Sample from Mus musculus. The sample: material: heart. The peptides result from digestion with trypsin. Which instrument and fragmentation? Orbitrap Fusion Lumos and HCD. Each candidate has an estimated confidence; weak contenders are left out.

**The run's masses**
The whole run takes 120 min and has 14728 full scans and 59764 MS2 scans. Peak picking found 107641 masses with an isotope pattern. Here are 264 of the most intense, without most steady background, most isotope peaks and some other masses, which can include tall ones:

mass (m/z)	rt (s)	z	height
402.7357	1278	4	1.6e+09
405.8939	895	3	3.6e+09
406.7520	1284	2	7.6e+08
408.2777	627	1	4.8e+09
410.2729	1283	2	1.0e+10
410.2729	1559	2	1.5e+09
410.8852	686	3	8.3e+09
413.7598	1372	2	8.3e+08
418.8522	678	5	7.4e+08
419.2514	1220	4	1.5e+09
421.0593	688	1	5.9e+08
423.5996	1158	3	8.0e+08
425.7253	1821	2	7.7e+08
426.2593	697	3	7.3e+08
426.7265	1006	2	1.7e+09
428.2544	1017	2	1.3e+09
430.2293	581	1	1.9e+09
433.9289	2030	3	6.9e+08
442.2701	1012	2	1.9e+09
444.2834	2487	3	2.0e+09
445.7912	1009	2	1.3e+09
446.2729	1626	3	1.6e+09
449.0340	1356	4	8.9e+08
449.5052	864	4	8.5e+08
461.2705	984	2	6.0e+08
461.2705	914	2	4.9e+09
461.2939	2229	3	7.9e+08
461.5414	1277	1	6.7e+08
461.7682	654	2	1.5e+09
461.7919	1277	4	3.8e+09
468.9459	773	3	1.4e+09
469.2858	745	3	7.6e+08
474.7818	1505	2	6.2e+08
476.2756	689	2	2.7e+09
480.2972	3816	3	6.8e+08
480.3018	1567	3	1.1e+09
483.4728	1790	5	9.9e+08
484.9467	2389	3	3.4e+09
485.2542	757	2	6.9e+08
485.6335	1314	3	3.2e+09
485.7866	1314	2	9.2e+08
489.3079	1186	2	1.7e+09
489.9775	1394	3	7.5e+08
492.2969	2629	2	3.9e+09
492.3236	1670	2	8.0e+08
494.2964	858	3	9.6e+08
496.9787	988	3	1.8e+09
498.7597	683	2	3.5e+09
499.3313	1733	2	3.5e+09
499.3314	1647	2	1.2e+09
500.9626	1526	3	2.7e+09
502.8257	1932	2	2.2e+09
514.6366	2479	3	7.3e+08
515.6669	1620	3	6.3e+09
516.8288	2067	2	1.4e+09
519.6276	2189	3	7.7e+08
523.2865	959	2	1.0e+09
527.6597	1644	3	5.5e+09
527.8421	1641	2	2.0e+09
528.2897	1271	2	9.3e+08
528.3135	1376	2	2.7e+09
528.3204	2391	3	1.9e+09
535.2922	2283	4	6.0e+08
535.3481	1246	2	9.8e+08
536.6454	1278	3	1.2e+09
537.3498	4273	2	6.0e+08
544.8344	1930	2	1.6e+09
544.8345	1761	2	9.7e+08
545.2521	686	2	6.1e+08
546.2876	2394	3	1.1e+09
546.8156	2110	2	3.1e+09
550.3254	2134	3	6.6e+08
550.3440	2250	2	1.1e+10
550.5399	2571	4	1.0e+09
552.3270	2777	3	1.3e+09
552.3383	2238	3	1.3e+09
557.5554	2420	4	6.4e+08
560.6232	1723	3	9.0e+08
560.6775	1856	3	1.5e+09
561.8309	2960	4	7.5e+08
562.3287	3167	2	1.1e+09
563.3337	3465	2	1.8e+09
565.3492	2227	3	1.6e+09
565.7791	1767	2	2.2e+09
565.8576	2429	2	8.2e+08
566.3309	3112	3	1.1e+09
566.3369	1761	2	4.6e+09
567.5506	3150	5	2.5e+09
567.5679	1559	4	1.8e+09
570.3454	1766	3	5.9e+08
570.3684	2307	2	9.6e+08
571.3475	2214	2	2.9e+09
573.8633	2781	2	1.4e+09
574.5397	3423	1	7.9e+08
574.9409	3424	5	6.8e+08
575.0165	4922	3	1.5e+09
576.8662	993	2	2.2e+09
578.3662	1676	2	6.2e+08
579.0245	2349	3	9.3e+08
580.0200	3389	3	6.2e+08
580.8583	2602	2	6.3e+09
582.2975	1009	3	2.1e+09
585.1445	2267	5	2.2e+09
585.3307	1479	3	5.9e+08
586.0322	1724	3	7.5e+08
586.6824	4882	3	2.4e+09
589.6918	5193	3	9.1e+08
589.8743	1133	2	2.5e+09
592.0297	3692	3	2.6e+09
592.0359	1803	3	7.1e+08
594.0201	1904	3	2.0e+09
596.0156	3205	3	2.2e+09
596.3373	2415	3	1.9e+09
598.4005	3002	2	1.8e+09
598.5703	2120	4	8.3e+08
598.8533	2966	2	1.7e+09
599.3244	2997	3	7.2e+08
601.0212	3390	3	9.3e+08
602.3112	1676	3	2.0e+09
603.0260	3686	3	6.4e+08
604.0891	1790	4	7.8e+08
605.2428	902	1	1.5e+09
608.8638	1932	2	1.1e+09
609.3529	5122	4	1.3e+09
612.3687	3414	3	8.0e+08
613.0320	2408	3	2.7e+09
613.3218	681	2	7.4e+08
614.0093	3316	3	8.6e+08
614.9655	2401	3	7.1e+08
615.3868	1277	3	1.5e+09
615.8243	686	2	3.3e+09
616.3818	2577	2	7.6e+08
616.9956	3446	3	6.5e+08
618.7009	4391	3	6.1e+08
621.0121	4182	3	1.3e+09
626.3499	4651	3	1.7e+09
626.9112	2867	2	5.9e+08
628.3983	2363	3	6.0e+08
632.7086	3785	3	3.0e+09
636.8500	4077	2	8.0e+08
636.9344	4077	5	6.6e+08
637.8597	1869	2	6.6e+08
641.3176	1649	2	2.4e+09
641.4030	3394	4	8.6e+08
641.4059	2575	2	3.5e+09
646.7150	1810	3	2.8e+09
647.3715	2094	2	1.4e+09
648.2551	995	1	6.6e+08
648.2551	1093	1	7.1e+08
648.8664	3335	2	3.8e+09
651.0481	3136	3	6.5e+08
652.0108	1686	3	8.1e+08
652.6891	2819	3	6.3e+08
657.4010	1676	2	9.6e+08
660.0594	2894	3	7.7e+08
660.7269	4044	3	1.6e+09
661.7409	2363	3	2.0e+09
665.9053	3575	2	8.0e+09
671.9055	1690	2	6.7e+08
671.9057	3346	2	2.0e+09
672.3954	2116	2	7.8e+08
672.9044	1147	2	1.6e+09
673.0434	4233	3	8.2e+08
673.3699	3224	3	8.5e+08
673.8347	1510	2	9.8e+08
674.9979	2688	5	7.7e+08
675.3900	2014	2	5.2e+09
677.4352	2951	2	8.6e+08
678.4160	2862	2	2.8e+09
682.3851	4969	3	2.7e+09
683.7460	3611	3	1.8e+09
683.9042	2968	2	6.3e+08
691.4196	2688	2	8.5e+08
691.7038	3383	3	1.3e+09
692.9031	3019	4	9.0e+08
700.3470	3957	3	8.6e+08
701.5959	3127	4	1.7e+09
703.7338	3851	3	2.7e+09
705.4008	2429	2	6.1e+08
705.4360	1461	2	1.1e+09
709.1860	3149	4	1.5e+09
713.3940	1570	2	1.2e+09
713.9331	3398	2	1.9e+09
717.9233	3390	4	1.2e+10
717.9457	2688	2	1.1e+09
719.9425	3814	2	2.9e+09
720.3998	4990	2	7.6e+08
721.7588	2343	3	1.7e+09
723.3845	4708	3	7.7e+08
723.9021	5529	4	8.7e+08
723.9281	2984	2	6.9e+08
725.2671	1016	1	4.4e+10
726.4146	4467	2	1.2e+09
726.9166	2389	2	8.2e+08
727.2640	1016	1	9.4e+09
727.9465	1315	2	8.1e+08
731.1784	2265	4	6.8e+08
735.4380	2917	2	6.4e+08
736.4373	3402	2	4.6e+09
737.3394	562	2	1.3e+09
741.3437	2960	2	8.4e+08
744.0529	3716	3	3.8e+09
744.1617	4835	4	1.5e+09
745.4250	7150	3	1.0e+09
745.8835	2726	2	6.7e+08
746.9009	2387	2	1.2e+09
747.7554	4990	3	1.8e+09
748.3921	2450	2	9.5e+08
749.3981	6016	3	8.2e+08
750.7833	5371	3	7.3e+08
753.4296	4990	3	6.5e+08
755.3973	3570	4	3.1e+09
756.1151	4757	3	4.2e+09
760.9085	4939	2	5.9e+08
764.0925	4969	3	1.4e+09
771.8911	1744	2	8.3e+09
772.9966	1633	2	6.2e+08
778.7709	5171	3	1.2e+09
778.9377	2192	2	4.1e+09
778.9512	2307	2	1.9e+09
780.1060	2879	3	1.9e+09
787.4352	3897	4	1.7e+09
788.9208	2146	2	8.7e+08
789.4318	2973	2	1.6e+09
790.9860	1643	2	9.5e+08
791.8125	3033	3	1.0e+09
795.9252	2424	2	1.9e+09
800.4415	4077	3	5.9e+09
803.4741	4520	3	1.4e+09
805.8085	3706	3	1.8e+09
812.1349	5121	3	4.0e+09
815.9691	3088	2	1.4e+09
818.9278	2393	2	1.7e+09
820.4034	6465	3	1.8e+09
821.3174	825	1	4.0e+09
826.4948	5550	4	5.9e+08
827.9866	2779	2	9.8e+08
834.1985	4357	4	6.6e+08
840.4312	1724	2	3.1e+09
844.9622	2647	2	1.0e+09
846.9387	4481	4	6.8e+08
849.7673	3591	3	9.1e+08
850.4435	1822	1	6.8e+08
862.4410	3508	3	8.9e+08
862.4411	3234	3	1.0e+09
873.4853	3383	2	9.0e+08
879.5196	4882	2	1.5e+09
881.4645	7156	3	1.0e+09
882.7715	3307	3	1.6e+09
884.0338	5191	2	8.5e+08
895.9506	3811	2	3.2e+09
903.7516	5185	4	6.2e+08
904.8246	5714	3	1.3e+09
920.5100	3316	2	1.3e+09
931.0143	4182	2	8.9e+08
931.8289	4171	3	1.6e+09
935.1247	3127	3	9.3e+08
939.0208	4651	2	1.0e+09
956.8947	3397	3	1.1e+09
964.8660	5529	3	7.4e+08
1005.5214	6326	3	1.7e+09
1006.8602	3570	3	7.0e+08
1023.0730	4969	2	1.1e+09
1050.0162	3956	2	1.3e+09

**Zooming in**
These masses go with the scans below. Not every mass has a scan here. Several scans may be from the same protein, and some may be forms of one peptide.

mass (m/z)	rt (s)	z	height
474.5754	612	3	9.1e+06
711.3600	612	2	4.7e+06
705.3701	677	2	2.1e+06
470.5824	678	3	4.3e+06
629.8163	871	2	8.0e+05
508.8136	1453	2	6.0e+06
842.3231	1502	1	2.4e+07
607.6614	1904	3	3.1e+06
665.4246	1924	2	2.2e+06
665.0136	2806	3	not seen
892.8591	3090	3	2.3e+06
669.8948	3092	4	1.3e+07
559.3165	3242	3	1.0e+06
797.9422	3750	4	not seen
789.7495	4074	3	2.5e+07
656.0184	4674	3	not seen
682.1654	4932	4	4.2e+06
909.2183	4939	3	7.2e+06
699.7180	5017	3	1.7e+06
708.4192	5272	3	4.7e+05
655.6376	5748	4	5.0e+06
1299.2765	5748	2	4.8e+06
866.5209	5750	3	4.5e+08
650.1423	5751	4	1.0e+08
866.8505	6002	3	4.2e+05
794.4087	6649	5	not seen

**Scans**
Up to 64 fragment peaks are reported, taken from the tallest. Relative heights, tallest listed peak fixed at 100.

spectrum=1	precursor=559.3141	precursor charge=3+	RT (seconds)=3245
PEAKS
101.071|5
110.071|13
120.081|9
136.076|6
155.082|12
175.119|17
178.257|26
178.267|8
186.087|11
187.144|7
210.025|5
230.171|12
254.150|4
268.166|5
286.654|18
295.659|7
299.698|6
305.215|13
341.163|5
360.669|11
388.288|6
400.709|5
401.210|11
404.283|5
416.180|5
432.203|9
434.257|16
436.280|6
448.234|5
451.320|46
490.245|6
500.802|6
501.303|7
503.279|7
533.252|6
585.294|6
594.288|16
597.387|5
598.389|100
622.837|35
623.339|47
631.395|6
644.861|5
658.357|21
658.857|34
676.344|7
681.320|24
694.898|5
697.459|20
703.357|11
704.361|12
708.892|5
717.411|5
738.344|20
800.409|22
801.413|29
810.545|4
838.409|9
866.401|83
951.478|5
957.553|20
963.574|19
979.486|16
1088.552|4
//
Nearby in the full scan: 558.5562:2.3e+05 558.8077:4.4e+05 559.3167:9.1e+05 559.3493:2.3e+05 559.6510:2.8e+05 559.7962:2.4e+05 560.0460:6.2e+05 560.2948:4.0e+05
Fragment annotation: y1+ = 451.320, y2+ = 598.389, y2++ = 299.698, y3+ = 697.459, y4+ = 810.545, b1+ = 434.257, b2+ = 594.288, b3+ = 681.320, b4+ = 738.344, b5+ = 866.401, b6+ = 979.486, a5+ = 838.409, imm(Q) = 101.071, imm(F) = 120.081, whole tag = 305.215
Top candidate: (tmtpro)-EC(cam)SGQLVFK(tmtpro)
Conf.: 0.90
From: Poly [ADP-ribose] polymerase (Parp1, Q921K2)

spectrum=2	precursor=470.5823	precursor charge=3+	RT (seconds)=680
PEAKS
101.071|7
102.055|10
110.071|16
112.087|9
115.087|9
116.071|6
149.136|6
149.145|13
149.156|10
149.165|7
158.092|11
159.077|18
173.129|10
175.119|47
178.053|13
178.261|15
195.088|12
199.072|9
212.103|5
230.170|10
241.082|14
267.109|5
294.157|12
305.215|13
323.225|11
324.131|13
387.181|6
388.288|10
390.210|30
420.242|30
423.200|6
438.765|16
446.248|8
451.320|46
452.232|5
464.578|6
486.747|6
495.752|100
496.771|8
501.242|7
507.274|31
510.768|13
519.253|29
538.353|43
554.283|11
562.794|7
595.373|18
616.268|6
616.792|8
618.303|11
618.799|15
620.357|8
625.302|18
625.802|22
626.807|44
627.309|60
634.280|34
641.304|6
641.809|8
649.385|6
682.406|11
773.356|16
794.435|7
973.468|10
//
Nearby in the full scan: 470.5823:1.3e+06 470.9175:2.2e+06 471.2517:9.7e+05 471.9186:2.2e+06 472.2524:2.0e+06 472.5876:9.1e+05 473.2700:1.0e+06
Fragment annotation: y1+ = 175.119, y3+ = 390.210, y4+ = 519.253, y5+ = 634.280, y7++ = 452.232, y8++ = 495.752, b1+ = 420.242, b2+ = 507.274, b3+ = 620.357, b5++ = 446.248, b6++ = 510.768, b7++ = 554.283, y1-NH3+ = 158.092, y4-H2O+ = 501.242, y5-H2O+ = 616.268, y6-NH3+ = 773.356, y6-NH3++ = 387.181, y8-NH3+ = 973.468, y8-H2O++ = 486.747, prec-H2O+++ = 464.578, imm(Q) = 101.071, imm(E) = 102.055, imm(R-NH3) = 112.087, whole tag = 305.215
Top candidate: (tmtpro)-DSLRDESQR
Conf.: 0.99
From: Coiled-coil domain-containing protein 43 (Ccdc43, Q9CR29)

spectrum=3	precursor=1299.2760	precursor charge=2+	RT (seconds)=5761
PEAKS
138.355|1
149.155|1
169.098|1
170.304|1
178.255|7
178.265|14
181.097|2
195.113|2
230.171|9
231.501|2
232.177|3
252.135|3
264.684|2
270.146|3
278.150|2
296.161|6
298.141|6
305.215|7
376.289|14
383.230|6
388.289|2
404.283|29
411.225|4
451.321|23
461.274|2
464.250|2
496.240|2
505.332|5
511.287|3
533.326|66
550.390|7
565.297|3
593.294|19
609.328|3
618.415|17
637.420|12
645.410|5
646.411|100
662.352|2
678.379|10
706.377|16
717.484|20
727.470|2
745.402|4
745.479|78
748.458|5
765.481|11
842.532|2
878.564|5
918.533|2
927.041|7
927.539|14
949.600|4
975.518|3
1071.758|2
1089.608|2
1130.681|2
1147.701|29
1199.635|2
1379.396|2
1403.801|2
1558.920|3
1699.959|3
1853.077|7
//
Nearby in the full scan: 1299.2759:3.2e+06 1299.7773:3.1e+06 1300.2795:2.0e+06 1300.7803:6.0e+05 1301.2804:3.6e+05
Fragment annotation: y1+ = 451.321, y2+ = 550.390, y3+ = 637.420, y4+ = 765.481, y5+ = 878.564, y6+ = 949.600, y8+ = 1147.701, y15+ = 1853.077, y15++ = 927.041, b1+ = 404.283, b2+ = 533.326, b3+ = 646.411, b4+ = 745.479, b5+ = 842.532, y4-NH3+ = 748.458, y8-NH3+ = 1130.681, y15-NH3++ = 918.533, b4-H2O+ = 727.470, a1+ = 376.289, a2+ = 505.332, a3+ = 618.415, a4+ = 717.484, PA internal = 169.098, PP internal = 195.113, TPA-H2O internal = 252.135, TPA internal = 270.146, PPT-H2O internal = 278.150, PPT internal = 296.161, PAE internal = 298.141, IPTA internal = 383.230, PAEI internal = 411.225, PPTPA internal = 464.250, PTPAE internal = 496.240, PTAIQ internal = 511.287, PPTPAE internal = 593.294, PTPAEI internal = 609.328, whole tag = 305.215, y15++ iso1 = 927.539
Top candidate: (tmtpro)-VELVPPTPAEIPTAIQSVK(tmtpro)
Conf.: 0.99
From: ATP synthase F(0) complex subunit g, mitochondrial (Atp5mg, Q9CPQ8)

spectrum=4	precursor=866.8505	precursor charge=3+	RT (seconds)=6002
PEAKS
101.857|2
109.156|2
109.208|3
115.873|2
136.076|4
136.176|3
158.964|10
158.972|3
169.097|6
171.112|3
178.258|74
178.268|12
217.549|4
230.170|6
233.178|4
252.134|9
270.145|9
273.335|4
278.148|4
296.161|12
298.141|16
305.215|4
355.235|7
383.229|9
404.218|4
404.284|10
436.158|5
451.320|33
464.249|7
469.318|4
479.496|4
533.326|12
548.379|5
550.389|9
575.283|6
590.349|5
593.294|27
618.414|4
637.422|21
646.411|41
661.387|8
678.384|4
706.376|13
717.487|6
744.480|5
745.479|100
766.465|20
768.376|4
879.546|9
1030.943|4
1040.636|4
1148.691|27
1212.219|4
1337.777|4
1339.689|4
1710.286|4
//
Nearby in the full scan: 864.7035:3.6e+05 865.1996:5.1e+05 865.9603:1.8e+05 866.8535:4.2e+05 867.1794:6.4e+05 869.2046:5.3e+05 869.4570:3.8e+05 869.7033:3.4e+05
Relative to scan 3, the neutral mass is about 0.99 Da heavier. Shared peaks include scan 3's b1+, b2+, b3+, b4+, y1+, y2+ and y3+. Moved by the same mass: scan 3's y4+ to 766.465, y5+ to 879.546, y8+ to 1148.691.
Fragment annotation: y1+ = 451.320, y2+ = 550.389, y3+ = 637.422, y4+ = 766.465, y5+ = 879.546, y8+ = 1148.691, b1+ = 404.284, b2+ = 533.326, b3+ = 646.411, b4+ = 745.479, b7+ = 1040.636, b10+ = 1337.777, a3+ = 618.414, a4+ = 717.487, PA internal = 169.097, TPA-H2O internal = 252.134, TPA internal = 270.145, PPT internal = 296.161, PAE internal = 298.141, IPTA internal = 383.229, PPTPA internal = 464.249, PPTPAE internal = 593.294, whole tag = 305.215
Top candidate: (tmtpro)-VELVPPTPAEIPTAIQ(deam)SVK(tmtpro)
Conf.: 0.99
From: ATP synthase F(0) complex subunit g, mitochondrial (Atp5mg, Q9CPQ8)

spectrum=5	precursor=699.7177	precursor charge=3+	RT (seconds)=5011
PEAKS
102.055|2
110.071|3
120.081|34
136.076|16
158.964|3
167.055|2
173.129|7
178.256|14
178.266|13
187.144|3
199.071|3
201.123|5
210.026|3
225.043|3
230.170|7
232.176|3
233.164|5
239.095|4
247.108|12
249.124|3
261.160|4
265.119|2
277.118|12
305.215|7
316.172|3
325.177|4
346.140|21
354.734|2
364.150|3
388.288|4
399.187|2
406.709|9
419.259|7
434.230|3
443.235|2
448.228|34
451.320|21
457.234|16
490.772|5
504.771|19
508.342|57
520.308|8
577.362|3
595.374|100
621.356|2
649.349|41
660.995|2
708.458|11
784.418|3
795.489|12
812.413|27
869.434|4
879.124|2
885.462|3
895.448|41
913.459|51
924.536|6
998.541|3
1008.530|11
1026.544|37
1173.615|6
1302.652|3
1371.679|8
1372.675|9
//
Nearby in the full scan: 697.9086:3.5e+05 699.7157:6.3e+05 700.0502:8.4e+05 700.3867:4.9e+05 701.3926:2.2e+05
Fragment annotation: y1+ = 451.320, y2+ = 508.342, y3+ = 595.374, y4+ = 708.458, y4++ = 354.734, y5+ = 795.489, y6+ = 924.536, b1+ = 419.259, b2+ = 520.308, b3+ = 649.349, b4+ = 812.413, b5+ = 913.459, b6+ = 1026.544, b7+ = 1173.615, b8+ = 1302.652, y3-H2O+ = 577.362, b5-H2O+ = 895.448, b6-H2O+ = 1008.530, b9-H2O+ = 1371.679, a3+ = 621.356, a4+ = 784.418, a5+ = 885.462, SI-CO internal = 173.129, SI internal = 201.123, LF-CO internal = 233.164, YT-H2O internal = 247.108, FE-CO internal = 249.124, LF internal = 261.160, YT internal = 265.119, FE internal = 277.118, FES-H2O internal = 346.140, FES internal = 364.150, imm(E) = 102.055, imm(F) = 120.081, imm(Y) = 136.076, whole tag = 305.215, b9-H2O+ iso1 = 1372.675
Top candidate: (tmtpro)-NTEYTLFESISGK(tmtpro)
Conf.: 0.99
From: Leukemia inhibitory factor receptor (Lifr, P42703)

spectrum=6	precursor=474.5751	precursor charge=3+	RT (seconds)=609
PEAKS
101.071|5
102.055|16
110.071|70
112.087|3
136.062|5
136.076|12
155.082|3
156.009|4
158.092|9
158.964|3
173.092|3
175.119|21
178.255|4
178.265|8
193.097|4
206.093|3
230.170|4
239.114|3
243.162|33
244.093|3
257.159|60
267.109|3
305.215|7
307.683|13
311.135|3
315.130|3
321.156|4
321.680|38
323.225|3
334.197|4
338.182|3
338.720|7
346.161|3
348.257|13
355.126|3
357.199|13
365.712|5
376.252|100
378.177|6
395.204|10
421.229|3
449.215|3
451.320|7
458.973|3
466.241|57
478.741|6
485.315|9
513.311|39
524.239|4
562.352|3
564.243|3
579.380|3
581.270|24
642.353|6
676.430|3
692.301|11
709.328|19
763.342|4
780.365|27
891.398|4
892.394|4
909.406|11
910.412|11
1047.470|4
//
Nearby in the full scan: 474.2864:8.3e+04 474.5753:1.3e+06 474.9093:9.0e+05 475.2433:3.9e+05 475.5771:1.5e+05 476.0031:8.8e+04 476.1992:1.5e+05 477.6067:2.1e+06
Fragment annotation: y1+ = 175.119, y2+ = 338.182, y3+ = 395.204, y4+ = 466.241, y5+ = 581.270, y6+ = 709.328, y7+ = 780.365, y8+ = 909.406, b1+ = 376.252, b2+ = 513.311, b2++ = 257.159, b3+ = 642.353, b3++ = 321.680, b4++ = 357.199, b5++ = 421.229, b6++ = 478.741, y1-NH3+ = 158.092, y2-NH3+ = 321.156, y3-NH3+ = 378.177, y4-NH3+ = 449.215, y5-NH3+ = 564.243, y6-NH3+ = 692.301, y6-H2O++ = 346.161, y7-NH3+ = 763.342, y8-H2O+ = 891.398, a1+ = 348.257, a2+ = 485.315, HE-CO internal = 239.114, QD internal = 244.093, HE internal = 267.109, AQD internal = 315.130, imm(Q) = 101.071, imm(E) = 102.055, imm(H) = 110.071, imm(R-NH3) = 112.087, imm(Y) = 136.076, whole tag = 305.215, y8-H2O+ iso1 = 892.394, y8+ iso1 = 910.412
Top candidate: (tmtpro)-AHEAQDAGYR
Conf.: 0.99
From: Protein phosphatase 3 catalytic subunit alpha (Ppp3ca, P63328) (or a close relative)

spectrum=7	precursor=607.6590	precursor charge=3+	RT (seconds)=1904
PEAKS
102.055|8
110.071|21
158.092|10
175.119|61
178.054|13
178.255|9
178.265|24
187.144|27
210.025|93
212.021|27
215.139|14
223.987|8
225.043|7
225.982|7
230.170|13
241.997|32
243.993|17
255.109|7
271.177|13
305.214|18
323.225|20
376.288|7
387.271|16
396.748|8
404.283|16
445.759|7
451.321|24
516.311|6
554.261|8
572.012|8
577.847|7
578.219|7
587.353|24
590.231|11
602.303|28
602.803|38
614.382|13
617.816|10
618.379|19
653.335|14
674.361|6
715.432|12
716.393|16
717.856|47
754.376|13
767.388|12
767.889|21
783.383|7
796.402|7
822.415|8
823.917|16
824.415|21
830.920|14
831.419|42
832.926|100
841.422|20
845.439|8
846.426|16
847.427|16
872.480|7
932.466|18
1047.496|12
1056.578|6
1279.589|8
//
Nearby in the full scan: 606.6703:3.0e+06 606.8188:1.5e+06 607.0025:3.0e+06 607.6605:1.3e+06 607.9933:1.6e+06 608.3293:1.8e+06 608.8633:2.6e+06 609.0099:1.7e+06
Fragment annotation: y1+ = 175.119, y3+ = 387.271, y4+ = 516.311, y5+ = 587.353, y6+ = 716.393, y7+ = 845.439, y8+ = 932.466, y9+ = 1047.496, y10++ = 602.303, b1+ = 404.283, b3+ = 618.379, b8++ = 617.816, b9++ = 653.335, b10++ = 717.856, b11++ = 767.388, y1-NH3+ = 158.092, y2-NH3+ = 271.177, b5-NH3+ = 872.480, a1+ = 376.288, imm(E) = 102.055, whole tag = 305.214, y10++ iso1 = 602.803, b11++ iso1 = 767.889
Top candidate: (tmtpro)-VVDRDSEEAEVIR
Conf.: 0.99
From: Poly [ADP-ribose] polymerase (Parp1, Q921K2)

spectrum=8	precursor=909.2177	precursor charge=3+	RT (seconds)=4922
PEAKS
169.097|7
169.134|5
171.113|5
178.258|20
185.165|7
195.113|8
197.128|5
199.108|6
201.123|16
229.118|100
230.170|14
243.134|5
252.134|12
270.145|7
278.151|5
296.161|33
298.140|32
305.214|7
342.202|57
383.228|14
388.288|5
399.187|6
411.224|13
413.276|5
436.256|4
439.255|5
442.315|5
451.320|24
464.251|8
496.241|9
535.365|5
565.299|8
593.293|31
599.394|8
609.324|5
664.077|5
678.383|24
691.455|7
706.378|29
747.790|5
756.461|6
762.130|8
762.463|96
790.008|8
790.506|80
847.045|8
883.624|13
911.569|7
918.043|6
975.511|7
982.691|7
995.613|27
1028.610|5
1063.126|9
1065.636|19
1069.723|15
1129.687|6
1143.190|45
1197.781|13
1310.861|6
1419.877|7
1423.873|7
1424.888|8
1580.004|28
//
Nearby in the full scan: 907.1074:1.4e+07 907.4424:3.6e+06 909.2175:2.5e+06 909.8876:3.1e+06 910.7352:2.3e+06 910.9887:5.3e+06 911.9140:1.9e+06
Fragment annotation: y1+ = 451.320, y2+ = 883.624, y2++ = 442.315, y3+ = 982.691, y4+ = 1069.723, y4++ = 535.365, y5+ = 1197.781, y5++ = 599.394, y6+ = 1310.861, y7++ = 691.455, y9+ = 1580.004, y9++ = 790.506, y10++ = 847.045, y11++ = 911.569, y13++ = 995.613, y16++ = 1143.190, b2+ = 229.118, b3+ = 342.202, a2+ = 201.123, PA internal = 169.097, VP-CO internal = 169.134, PT-CO internal = 171.113, PP internal = 195.113, VP internal = 197.128, PT internal = 199.108, EL internal = 243.134, TPA-H2O internal = 252.134, TPA internal = 270.145, PPT-H2O internal = 278.151, PPT internal = 296.161, PAE internal = 298.140, IPTA internal = 383.228, TPAE internal = 399.187, PAEI internal = 411.224, ELVP internal = 439.255, PPTPA internal = 464.251, PTPAE internal = 496.241, PPTPAE internal = 593.293, PTPAEI internal = 609.324, whole tag = 305.214
Top candidate: VELVPPTPAEIPTAIQSVK(tmtpro)K(tmtpro)
Conf.: 0.99
From: ATP synthase F(0) complex subunit g, mitochondrial (Atp5mg, Q9CPQ8)

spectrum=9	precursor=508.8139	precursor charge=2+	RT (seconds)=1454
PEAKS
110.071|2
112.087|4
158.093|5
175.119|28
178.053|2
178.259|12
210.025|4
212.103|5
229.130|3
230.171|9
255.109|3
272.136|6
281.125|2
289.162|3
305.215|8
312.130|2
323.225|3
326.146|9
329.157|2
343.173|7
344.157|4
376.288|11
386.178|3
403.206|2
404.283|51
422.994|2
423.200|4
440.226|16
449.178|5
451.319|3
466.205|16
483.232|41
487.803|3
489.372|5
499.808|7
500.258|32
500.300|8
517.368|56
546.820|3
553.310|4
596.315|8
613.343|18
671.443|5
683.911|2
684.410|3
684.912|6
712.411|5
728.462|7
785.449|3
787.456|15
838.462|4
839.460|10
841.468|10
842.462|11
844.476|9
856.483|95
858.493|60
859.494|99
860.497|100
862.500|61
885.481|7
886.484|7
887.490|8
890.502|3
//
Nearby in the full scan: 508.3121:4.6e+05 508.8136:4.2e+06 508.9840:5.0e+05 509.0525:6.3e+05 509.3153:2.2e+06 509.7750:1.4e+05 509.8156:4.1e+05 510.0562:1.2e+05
Fragment annotation: y1+ = 175.119, y2+ = 289.162, y4+ = 403.206, y5+ = 500.258, y6+ = 613.343, b1+ = 404.283, b2+ = 517.368, b4+ = 671.443, b5+ = 728.462, y1-NH3+ = 158.093, y2-NH3+ = 272.136, y3-NH3+ = 329.157, y4-NH3+ = 386.178, y5-NH3+ = 483.232, y6-NH3+ = 596.315, a1+ = 376.288, a2+ = 489.372, prec-H2O++ = 499.808, prec-NH3++ = 500.300, PGG internal = 212.103, PGGN internal = 326.146, imm(R-NH3) = 112.087, whole tag = 305.215
Top candidate: (tmtpro)-VIPGGNR
Conf.: 0.99
From: Zinc-alpha-2-glycoprotein (Azgp1, Q64726)

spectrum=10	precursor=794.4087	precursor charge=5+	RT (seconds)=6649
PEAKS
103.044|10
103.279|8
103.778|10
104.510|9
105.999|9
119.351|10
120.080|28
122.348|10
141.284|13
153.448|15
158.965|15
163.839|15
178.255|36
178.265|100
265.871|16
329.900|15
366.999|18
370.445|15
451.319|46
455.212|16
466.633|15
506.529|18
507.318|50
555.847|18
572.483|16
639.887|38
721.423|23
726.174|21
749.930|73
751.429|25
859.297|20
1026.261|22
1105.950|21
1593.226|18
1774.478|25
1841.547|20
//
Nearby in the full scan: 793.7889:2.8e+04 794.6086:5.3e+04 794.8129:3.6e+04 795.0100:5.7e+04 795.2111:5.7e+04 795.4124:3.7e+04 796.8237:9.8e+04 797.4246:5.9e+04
Fragment annotation: y1+ = 451.319, y4+ = 751.429, b3++ = 507.318, b4++ = 555.847, b6++ = 639.887, b7++ = 721.423, b8++ = 749.930, DPLE internal = 455.212, imm(F) = 120.080
Top candidate: (tmtpro)-FK(tmtpro)EPPAYGPMC(cam)DILWSDPLEDFGNEK(tmtpro)
Conf.: 0.90
From: Protein phosphatase 3 catalytic subunit alpha (Ppp3ca, P63328)

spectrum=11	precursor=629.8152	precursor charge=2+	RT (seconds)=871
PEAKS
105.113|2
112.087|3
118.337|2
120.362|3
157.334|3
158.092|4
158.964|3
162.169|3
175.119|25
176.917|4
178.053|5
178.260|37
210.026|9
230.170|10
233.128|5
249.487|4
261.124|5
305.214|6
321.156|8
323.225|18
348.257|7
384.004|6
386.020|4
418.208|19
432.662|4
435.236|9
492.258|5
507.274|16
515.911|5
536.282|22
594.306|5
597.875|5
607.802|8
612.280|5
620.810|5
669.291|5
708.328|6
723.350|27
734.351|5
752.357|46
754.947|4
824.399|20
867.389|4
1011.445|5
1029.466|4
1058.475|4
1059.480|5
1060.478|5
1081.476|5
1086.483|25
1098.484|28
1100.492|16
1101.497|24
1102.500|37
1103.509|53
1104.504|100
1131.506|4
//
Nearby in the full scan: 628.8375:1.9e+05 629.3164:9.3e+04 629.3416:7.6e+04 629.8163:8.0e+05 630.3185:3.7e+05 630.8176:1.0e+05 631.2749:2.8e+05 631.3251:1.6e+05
Fragment annotation: y1+ = 175.119, y3+ = 435.236, y4+ = 536.282, y6+ = 752.357, y7+ = 867.389, b2+ = 507.274, b3+ = 594.306, b4+ = 723.350, b5+ = 824.399, y1-NH3+ = 158.092, y2-NH3+ = 321.156, y3-NH3+ = 418.208, y6-H2O+ = 734.351, prec-H2O++ = 620.810, imm(R-NH3) = 112.087, whole tag = 305.214
Top candidate: (tmtpro)-SDSETPYR
Conf.: 0.99
From: Cytochrome c oxidase assembly protein COX18, mitochondrial (Cox18, Q8VC74)

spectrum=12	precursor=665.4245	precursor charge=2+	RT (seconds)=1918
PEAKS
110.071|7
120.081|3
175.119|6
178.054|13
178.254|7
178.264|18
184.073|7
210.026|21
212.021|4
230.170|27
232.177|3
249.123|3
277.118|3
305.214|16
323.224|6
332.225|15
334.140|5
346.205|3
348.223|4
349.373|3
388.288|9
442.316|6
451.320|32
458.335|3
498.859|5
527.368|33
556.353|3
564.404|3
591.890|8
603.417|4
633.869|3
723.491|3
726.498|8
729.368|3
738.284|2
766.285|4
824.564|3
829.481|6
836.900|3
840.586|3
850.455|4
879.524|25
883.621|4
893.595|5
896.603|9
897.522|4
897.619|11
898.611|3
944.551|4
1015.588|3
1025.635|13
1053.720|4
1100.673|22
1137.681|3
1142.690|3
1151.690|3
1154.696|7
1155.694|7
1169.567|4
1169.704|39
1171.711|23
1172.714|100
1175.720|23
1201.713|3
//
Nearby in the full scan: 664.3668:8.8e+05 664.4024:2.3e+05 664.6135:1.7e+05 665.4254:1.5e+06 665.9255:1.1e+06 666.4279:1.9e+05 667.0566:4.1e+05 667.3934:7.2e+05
Fragment annotation: no ion series assigned
Top candidate: not identified

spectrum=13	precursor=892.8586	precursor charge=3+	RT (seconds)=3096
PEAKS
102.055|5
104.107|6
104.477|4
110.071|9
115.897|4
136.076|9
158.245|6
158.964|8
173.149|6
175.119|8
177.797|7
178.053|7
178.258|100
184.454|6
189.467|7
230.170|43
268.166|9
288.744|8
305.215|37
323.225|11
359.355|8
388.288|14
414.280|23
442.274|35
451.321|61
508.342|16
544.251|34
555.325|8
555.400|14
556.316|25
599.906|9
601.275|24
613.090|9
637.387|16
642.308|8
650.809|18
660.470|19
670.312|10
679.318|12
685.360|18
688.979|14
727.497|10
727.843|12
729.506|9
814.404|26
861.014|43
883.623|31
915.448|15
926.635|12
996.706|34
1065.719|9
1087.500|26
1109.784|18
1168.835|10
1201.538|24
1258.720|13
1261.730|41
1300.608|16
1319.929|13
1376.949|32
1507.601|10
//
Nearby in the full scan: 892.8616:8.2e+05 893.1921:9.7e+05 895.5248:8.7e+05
Fragment annotation: y1+ = 451.321, y2+ = 883.623, y3+ = 996.706, y4+ = 1109.784, y4++ = 555.400, y6+ = 1319.929, y6++ = 660.470, y7+ = 1376.949, y7++ = 688.979, b1+ = 442.274, b2+ = 556.316, b3+ = 685.360, b4+ = 814.404, b5+ = 915.448, b7+ = 1087.500, b7++ = 544.251, b8+ = 1201.538, b8++ = 601.275, b9+ = 1300.608, b9++ = 650.809, b10++ = 679.318, b11++ = 727.843, b10-H2O++ = 670.312, a1+ = 414.280, GPL internal = 268.166, imm(E) = 102.055, imm(H) = 110.071, whole tag = 305.215
Top candidate: (tmtpro)-HNEETGDNVGPLIIK(tmtpro)K(tmtpro)
Conf.: 0.99
From: CDGSH iron-sulfur domain-containing protein 1 (Cisd1, Q91WS0)

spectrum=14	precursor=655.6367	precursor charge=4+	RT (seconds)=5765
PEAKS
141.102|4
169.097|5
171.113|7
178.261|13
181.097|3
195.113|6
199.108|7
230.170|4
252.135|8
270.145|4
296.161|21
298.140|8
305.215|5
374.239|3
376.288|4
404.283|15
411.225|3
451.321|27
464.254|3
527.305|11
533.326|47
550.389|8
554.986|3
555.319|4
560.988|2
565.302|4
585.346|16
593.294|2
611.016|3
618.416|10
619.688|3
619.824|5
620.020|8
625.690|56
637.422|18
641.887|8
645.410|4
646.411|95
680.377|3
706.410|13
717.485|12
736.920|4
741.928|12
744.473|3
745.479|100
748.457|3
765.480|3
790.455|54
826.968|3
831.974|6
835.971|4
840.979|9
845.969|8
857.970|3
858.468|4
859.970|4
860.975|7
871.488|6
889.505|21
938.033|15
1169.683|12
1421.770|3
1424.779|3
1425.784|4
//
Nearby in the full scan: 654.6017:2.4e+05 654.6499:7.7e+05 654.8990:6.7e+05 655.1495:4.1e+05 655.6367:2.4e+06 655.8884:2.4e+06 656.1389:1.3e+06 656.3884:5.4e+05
Fragment annotation: no ion series assigned
Top candidate: no peptide assigned

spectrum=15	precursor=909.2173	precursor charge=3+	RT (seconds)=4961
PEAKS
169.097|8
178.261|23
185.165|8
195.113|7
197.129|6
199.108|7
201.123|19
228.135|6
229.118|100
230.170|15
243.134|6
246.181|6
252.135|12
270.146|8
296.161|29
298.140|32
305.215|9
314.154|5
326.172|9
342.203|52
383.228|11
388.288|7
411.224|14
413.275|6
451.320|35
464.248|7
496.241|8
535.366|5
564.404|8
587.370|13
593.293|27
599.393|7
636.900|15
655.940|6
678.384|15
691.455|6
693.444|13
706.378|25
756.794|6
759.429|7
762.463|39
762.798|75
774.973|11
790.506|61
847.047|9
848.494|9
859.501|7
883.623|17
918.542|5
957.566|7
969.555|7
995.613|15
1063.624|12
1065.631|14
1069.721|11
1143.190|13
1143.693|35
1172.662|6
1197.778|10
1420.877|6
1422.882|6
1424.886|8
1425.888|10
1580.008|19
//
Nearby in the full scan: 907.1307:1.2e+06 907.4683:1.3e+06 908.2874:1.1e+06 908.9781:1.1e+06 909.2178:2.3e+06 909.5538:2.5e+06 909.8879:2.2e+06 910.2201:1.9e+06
Same precursor as scan 8. Shared peaks include scan 8's y5+, y5++, y7++, y9+, y9++, y10++, y13++ and y16++.
Fragment annotation: y1+ = 451.320, y2+ = 883.623, y4+ = 1069.721, y4++ = 535.366, y5+ = 1197.778, y5++ = 599.393, y6++ = 655.940, y7++ = 691.455, y9+ = 1580.008, y9++ = 790.506, y10++ = 847.047, y13++ = 995.613, y16++ = 1143.190, b2+ = 229.118, b3+ = 342.203, a2+ = 201.123, TPA-H2O internal = 252.135, TPA internal = 270.146, PPT internal = 296.161, PAE internal = 298.140, IPTA internal = 383.228, PAEI internal = 411.224, PPTPA internal = 464.248, PTPAE internal = 496.241, PPTPAE internal = 593.293, whole tag = 305.215, y16++ iso1 = 1143.693
Top candidate: VELVPPTPAEIPTAIQSVK(tmtpro)K(tmtpro)
Conf.: 0.99
From: ATP synthase F(0) complex subunit g, mitochondrial (Atp5mg, Q9CPQ8)

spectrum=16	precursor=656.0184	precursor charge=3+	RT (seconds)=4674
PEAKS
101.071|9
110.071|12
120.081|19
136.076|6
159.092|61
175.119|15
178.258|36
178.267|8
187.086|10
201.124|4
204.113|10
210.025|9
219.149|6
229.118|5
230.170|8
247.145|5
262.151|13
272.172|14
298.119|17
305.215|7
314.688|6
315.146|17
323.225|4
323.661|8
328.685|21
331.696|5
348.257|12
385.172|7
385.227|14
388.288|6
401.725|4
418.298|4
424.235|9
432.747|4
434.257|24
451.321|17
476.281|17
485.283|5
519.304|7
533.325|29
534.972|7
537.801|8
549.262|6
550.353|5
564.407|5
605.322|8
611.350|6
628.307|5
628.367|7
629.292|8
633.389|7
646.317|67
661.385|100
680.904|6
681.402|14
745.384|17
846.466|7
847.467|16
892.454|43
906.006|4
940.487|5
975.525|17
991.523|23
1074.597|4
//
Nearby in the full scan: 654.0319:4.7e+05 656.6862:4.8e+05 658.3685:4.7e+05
Fragment annotation: y1+ = 175.119, y2+ = 262.151, y5+ = 549.262, y6+ = 646.317, y6++ = 323.661, y7+ = 745.384, y8+ = 892.454, y9+ = 991.523, b1+ = 434.257, b2+ = 533.325, b3+ = 661.385, b4+ = 847.467, b5+ = 975.525, b6+ = 1074.597, y6-H2O+ = 628.307, y6-NH3+ = 629.292, y6-NH3++ = 315.146, a3+ = 633.389, VF-CO internal = 219.149, VF internal = 247.145, PSAE internal = 385.172, imm(Q) = 101.071, imm(F) = 120.081, imm(W) = 159.092, whole tag = 305.215
Top candidate: (tmtpro)-EVQWQVFVPSAESR
Conf.: 0.99
From: Nischarin (Nisch, Q80TM9)

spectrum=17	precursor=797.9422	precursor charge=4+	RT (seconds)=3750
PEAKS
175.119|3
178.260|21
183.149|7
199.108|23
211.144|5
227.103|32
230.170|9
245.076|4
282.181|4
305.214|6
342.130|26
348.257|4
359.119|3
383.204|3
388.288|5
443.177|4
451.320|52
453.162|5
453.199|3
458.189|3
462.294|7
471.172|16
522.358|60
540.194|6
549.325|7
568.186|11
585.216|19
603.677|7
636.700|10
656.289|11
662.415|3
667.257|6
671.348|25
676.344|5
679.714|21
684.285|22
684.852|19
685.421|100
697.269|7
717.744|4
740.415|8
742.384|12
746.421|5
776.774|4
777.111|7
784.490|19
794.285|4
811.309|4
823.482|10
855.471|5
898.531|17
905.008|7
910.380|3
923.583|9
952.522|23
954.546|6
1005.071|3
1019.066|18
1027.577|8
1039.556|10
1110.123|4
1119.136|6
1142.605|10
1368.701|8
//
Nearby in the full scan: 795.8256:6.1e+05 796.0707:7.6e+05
Fragment annotation: y1+ = 175.119, y6+ = 671.348, y7+ = 742.384, y8+ = 855.471, y9+ = 952.522, y10+ = 1039.556, b3+ = 923.583, b3++ = 462.294, b10++ = 823.482, b10+++ = 549.325, b11++ = 905.008, b11+++ = 603.677, b12++ = 954.546, b12+++ = 636.700, b13++ = 1019.066, b13+++ = 679.714, b15++ = 1119.136, b15+++ = 746.421, y3-NH3+ = 383.204, b15-H2O++ = 1110.123, PLA internal = 282.181, whole tag = 305.214
Top candidate: (tmtpro)-K(tmtpro)ADGPRPSLDYVELSPLAPSSPQR
Conf.: 0.90
From: TRIO and F-actin-binding protein (Triobp, Q99KW3)

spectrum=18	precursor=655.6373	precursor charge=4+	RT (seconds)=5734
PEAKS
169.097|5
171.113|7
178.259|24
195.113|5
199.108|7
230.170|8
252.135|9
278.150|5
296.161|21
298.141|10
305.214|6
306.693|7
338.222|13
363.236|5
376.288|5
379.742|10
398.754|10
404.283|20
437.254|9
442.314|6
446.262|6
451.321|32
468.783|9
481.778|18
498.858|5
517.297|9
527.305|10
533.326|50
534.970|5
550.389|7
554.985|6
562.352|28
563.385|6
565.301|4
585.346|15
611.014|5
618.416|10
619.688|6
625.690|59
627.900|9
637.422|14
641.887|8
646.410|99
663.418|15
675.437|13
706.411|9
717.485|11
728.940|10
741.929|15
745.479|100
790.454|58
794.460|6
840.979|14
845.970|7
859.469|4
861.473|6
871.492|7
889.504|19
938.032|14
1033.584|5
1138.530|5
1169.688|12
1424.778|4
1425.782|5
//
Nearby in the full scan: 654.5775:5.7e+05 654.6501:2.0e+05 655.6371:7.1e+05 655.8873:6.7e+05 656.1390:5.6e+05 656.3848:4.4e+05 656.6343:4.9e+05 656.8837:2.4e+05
Fragment annotation: no ion series assigned
Top candidate: no reliable match

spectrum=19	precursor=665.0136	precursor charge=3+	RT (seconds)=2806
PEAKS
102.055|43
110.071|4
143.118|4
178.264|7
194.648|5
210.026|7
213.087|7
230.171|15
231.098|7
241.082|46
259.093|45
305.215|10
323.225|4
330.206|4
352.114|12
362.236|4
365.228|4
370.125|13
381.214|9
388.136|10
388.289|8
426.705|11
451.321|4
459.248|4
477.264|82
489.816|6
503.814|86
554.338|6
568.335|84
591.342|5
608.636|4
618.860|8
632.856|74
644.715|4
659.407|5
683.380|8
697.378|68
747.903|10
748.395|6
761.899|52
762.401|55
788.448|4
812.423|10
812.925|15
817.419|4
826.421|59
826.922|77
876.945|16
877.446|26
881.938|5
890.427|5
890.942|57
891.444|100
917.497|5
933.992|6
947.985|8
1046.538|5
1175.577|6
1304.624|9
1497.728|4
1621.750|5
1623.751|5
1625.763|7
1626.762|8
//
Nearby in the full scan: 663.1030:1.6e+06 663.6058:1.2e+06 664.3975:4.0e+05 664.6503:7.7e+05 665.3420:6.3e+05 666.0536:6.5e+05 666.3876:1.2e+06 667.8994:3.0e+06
Fragment annotation: no ion series assigned
Top candidate: no confident match

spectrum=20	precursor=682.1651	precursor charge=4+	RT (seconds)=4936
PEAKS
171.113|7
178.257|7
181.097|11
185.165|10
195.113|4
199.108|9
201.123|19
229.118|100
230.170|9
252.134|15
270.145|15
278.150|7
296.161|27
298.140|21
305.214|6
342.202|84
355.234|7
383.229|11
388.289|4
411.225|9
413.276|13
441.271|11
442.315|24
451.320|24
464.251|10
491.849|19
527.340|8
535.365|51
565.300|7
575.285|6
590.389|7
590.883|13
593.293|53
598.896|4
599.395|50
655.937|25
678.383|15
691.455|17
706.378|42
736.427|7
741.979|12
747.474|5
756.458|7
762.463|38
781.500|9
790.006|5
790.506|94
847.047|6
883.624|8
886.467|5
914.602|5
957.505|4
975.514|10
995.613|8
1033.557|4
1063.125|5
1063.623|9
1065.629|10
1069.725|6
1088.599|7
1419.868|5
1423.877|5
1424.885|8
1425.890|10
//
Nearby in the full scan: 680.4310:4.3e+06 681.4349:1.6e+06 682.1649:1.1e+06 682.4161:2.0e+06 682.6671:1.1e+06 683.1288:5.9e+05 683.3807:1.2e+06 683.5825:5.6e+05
The same neutral mass as scan 8, at another charge and at about the same time. Shared peaks include scan 8's y2++, y4+, y4++, y5++, y7++, y9++, y10++ and y13++.
Fragment annotation: y1+ = 451.320, y2+ = 883.624, y2++ = 442.315, y3++ = 491.849, y4+ = 1069.725, y4++ = 535.365, y5++ = 599.395, y6++ = 655.937, y7++ = 691.455, y8++ = 741.979, y9++ = 790.506, y9+++ = 527.340, y10++ = 847.047, y13++ = 995.613, y16+++ = 762.463, b2+ = 229.118, b3+ = 342.202, b4+ = 441.271, b7+ = 736.427, b10+ = 1033.557, y5-H2O++ = 590.389, y5-NH3++ = 590.883, y9-H2O++ = 781.500, a2+ = 201.123, a4+ = 413.276, PT-CO internal = 171.113, PT-H2O internal = 181.097, PP internal = 195.113, PT internal = 199.108, TPA-H2O internal = 252.134, TPA internal = 270.145, PPT-H2O internal = 278.150, PPT internal = 296.161, PAE internal = 298.140, IPTA internal = 383.229, PAEI internal = 411.225, PPTPA internal = 464.251, PPTPAE internal = 593.293, QSVK(tmtpro) internal = 747.474, whole tag = 305.214
Top candidate: VELVPPTPAEIPTAIQSVK(tmtpro)K(tmtpro)
Conf.: 0.99
From: ATP synthase F(0) complex subunit g, mitochondrial (Atp5mg, Q9CPQ8)

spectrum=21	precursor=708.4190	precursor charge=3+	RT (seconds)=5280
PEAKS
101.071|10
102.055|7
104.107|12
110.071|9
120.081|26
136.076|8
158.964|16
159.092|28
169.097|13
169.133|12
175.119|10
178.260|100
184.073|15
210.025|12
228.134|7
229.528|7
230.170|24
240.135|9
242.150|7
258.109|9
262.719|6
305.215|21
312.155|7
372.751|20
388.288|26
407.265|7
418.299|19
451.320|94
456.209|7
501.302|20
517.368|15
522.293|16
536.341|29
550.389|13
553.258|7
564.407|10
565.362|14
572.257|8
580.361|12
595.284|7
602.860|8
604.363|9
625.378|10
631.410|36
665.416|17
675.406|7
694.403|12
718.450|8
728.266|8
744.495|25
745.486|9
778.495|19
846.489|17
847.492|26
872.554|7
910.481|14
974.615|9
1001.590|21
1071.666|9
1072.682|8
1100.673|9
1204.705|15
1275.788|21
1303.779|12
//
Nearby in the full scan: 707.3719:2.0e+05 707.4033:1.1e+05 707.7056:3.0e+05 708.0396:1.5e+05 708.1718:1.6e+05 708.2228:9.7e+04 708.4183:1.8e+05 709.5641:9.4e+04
Fragment annotation: y1+ = 451.320, y2+ = 580.361, y3+ = 694.403, y5+ = 910.481, b1+ = 418.299, b2+ = 517.368, b3+ = 631.410, b4+ = 744.495, b5+ = 872.554, b6+ = 1001.590, b7+ = 1100.673, imm(Q) = 101.071, imm(E) = 102.055, whole tag = 305.215
Top candidate: (tmtpro)-IVNLQEVLSENEK(tmtpro)
Conf.: 0.90
From: Structural maintenance of chromosomes protein 2 (Smc2, Q8CG48)

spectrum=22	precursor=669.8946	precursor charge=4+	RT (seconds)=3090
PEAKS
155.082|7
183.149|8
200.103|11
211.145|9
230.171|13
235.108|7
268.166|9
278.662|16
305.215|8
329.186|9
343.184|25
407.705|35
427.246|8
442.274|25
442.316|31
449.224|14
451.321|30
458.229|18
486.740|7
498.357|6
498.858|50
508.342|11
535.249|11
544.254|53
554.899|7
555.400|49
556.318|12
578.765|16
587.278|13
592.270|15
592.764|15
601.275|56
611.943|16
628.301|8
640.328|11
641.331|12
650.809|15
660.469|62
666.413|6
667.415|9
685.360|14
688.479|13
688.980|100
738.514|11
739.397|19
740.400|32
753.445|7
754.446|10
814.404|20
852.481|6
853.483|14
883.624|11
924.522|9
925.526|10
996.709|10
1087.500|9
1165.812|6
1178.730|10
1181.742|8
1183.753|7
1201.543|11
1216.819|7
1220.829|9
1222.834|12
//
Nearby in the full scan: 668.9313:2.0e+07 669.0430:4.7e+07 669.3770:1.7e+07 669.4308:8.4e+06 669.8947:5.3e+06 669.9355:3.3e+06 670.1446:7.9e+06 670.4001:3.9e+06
The same neutral mass as scan 13, in a different charge state and at about the same time. The peaks in common include scan 13's b8++, b9++, y1+, y2+, y3+, y4++, y6++ and y7++.
Fragment annotation: y1+ = 451.321, y2+ = 883.624, y2++ = 442.316, y3+ = 996.709, y3++ = 498.858, y4++ = 555.400, y5++ = 611.943, y6++ = 660.469, y7++ = 688.980, y8++ = 738.514, b1+ = 442.274, b2+ = 556.318, b2++ = 278.662, b3+ = 685.360, b3++ = 343.184, b4+ = 814.404, b4++ = 407.705, b5++ = 458.229, b6++ = 486.740, b7+ = 1087.500, b7++ = 544.254, b8+ = 1201.543, b8++ = 601.275, b9++ = 650.809, b5-H2O++ = 449.224, b7-H2O++ = 535.249, b8-H2O++ = 592.270, b8-NH3++ = 592.764, GP internal = 155.082, PL-CO internal = 183.149, PL internal = 211.145, GPL internal = 268.166, whole tag = 305.215
Top candidate: (tmtpro)-HNEETGDNVGPLIIK(tmtpro)K(tmtpro)
Conf.: 0.99
From: CDGSH iron-sulfur domain-containing protein 1 (Cisd1, Q91WS0)
Probable co-eluting peptide: (tmtpro)-GYDVIAQAQSGTGK(tmtpro), 3+, precursor 668.37. Ions: y2+ = 508.342, b3+ = 640.328, y4+ = 666.413, b4+ = 739.397, y5+ = 753.445, b5+ = 852.481

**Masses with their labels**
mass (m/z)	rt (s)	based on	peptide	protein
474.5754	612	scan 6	(tmtpro)-AHEAQDAGYR	Ppp3ca (or a close relative)
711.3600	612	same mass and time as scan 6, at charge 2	(tmtpro)-AHEAQDAGYR	Ppp3ca (or a close relative)
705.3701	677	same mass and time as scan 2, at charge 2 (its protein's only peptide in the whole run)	(tmtpro)-DSLRDESQR	Ccdc43 (rests on one peptide)
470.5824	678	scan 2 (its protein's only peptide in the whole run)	(tmtpro)-DSLRDESQR	Ccdc43 (rests on one peptide)
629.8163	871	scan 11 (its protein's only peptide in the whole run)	(tmtpro)-SDSETPYR	Cox18 (rests on one peptide)
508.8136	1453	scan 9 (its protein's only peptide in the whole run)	(tmtpro)-VIPGGNR	Azgp1 (rests on one peptide)
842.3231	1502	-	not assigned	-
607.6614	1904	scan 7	(tmtpro)-VVDRDSEEAEVIR	Parp1
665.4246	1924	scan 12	not assigned	-
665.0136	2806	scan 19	not assigned	-
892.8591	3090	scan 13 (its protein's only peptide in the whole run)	(tmtpro)-HNEETGDNVGPLIIK(tmtpro)K(tmtpro)	Cisd1 (rests on one peptide)
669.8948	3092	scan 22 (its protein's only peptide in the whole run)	(tmtpro)-HNEETGDNVGPLIIK(tmtpro)K(tmtpro)	Cisd1 (rests on one peptide)
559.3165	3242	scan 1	(tmtpro)-EC(cam)SGQLVFK(tmtpro)	Parp1
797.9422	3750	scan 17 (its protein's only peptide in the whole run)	(tmtpro)-K(tmtpro)ADGPRPSLDYVELSPLAPSSPQR	Triobp (rests on one peptide)
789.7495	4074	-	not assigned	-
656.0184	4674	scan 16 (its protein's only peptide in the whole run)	(tmtpro)-EVQWQVFVPSAESR	Nisch (rests on one peptide)
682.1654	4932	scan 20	VELVPPTPAEIPTAIQSVK(tmtpro)K(tmtpro)	Atp5mg
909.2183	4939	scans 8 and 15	VELVPPTPAEIPTAIQSVK(tmtpro)K(tmtpro)	Atp5mg
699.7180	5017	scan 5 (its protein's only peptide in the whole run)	(tmtpro)-NTEYTLFESISGK(tmtpro)	Lifr (rests on one peptide)
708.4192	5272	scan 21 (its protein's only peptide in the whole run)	(tmtpro)-IVNLQEVLSENEK(tmtpro)	Smc2 (rests on one peptide)
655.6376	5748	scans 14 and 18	not assigned	-
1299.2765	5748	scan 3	(tmtpro)-VELVPPTPAEIPTAIQSVK(tmtpro)	Atp5mg
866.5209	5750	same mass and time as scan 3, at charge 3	(tmtpro)-VELVPPTPAEIPTAIQSVK(tmtpro)	Atp5mg
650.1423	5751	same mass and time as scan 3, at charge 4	(tmtpro)-VELVPPTPAEIPTAIQSVK(tmtpro)	Atp5mg
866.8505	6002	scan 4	(tmtpro)-VELVPPTPAEIPTAIQ(deam)SVK(tmtpro)	Atp5mg
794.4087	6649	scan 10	(tmtpro)-FK(tmtpro)EPPAYGPMC(cam)DILWSDPLEDFGNEK(tmtpro)	Ppp3ca

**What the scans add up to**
- Scans 1 and 7: 2 peptides of Poly [ADP-ribose] polymerase (Parp1, Q921K2). These scans cover residues 298-306 and 803-815 of its 1014 residues.
- Scans 3, 4, 8, 15 and 20: 2 peptides of ATP synthase F(0) complex subunit g, mitochondrial (Atp5mg, Q9CPQ8). These scans cover residues 36-55 of its 103 residues.
- Scans 6 and 10: 2 peptides of Protein phosphatase 3 catalytic subunit alpha (Ppp3ca, P63328). These scans cover residues 218-243 and 280-289 of its 521 residues. 1 of the peptides could also come from a close relative.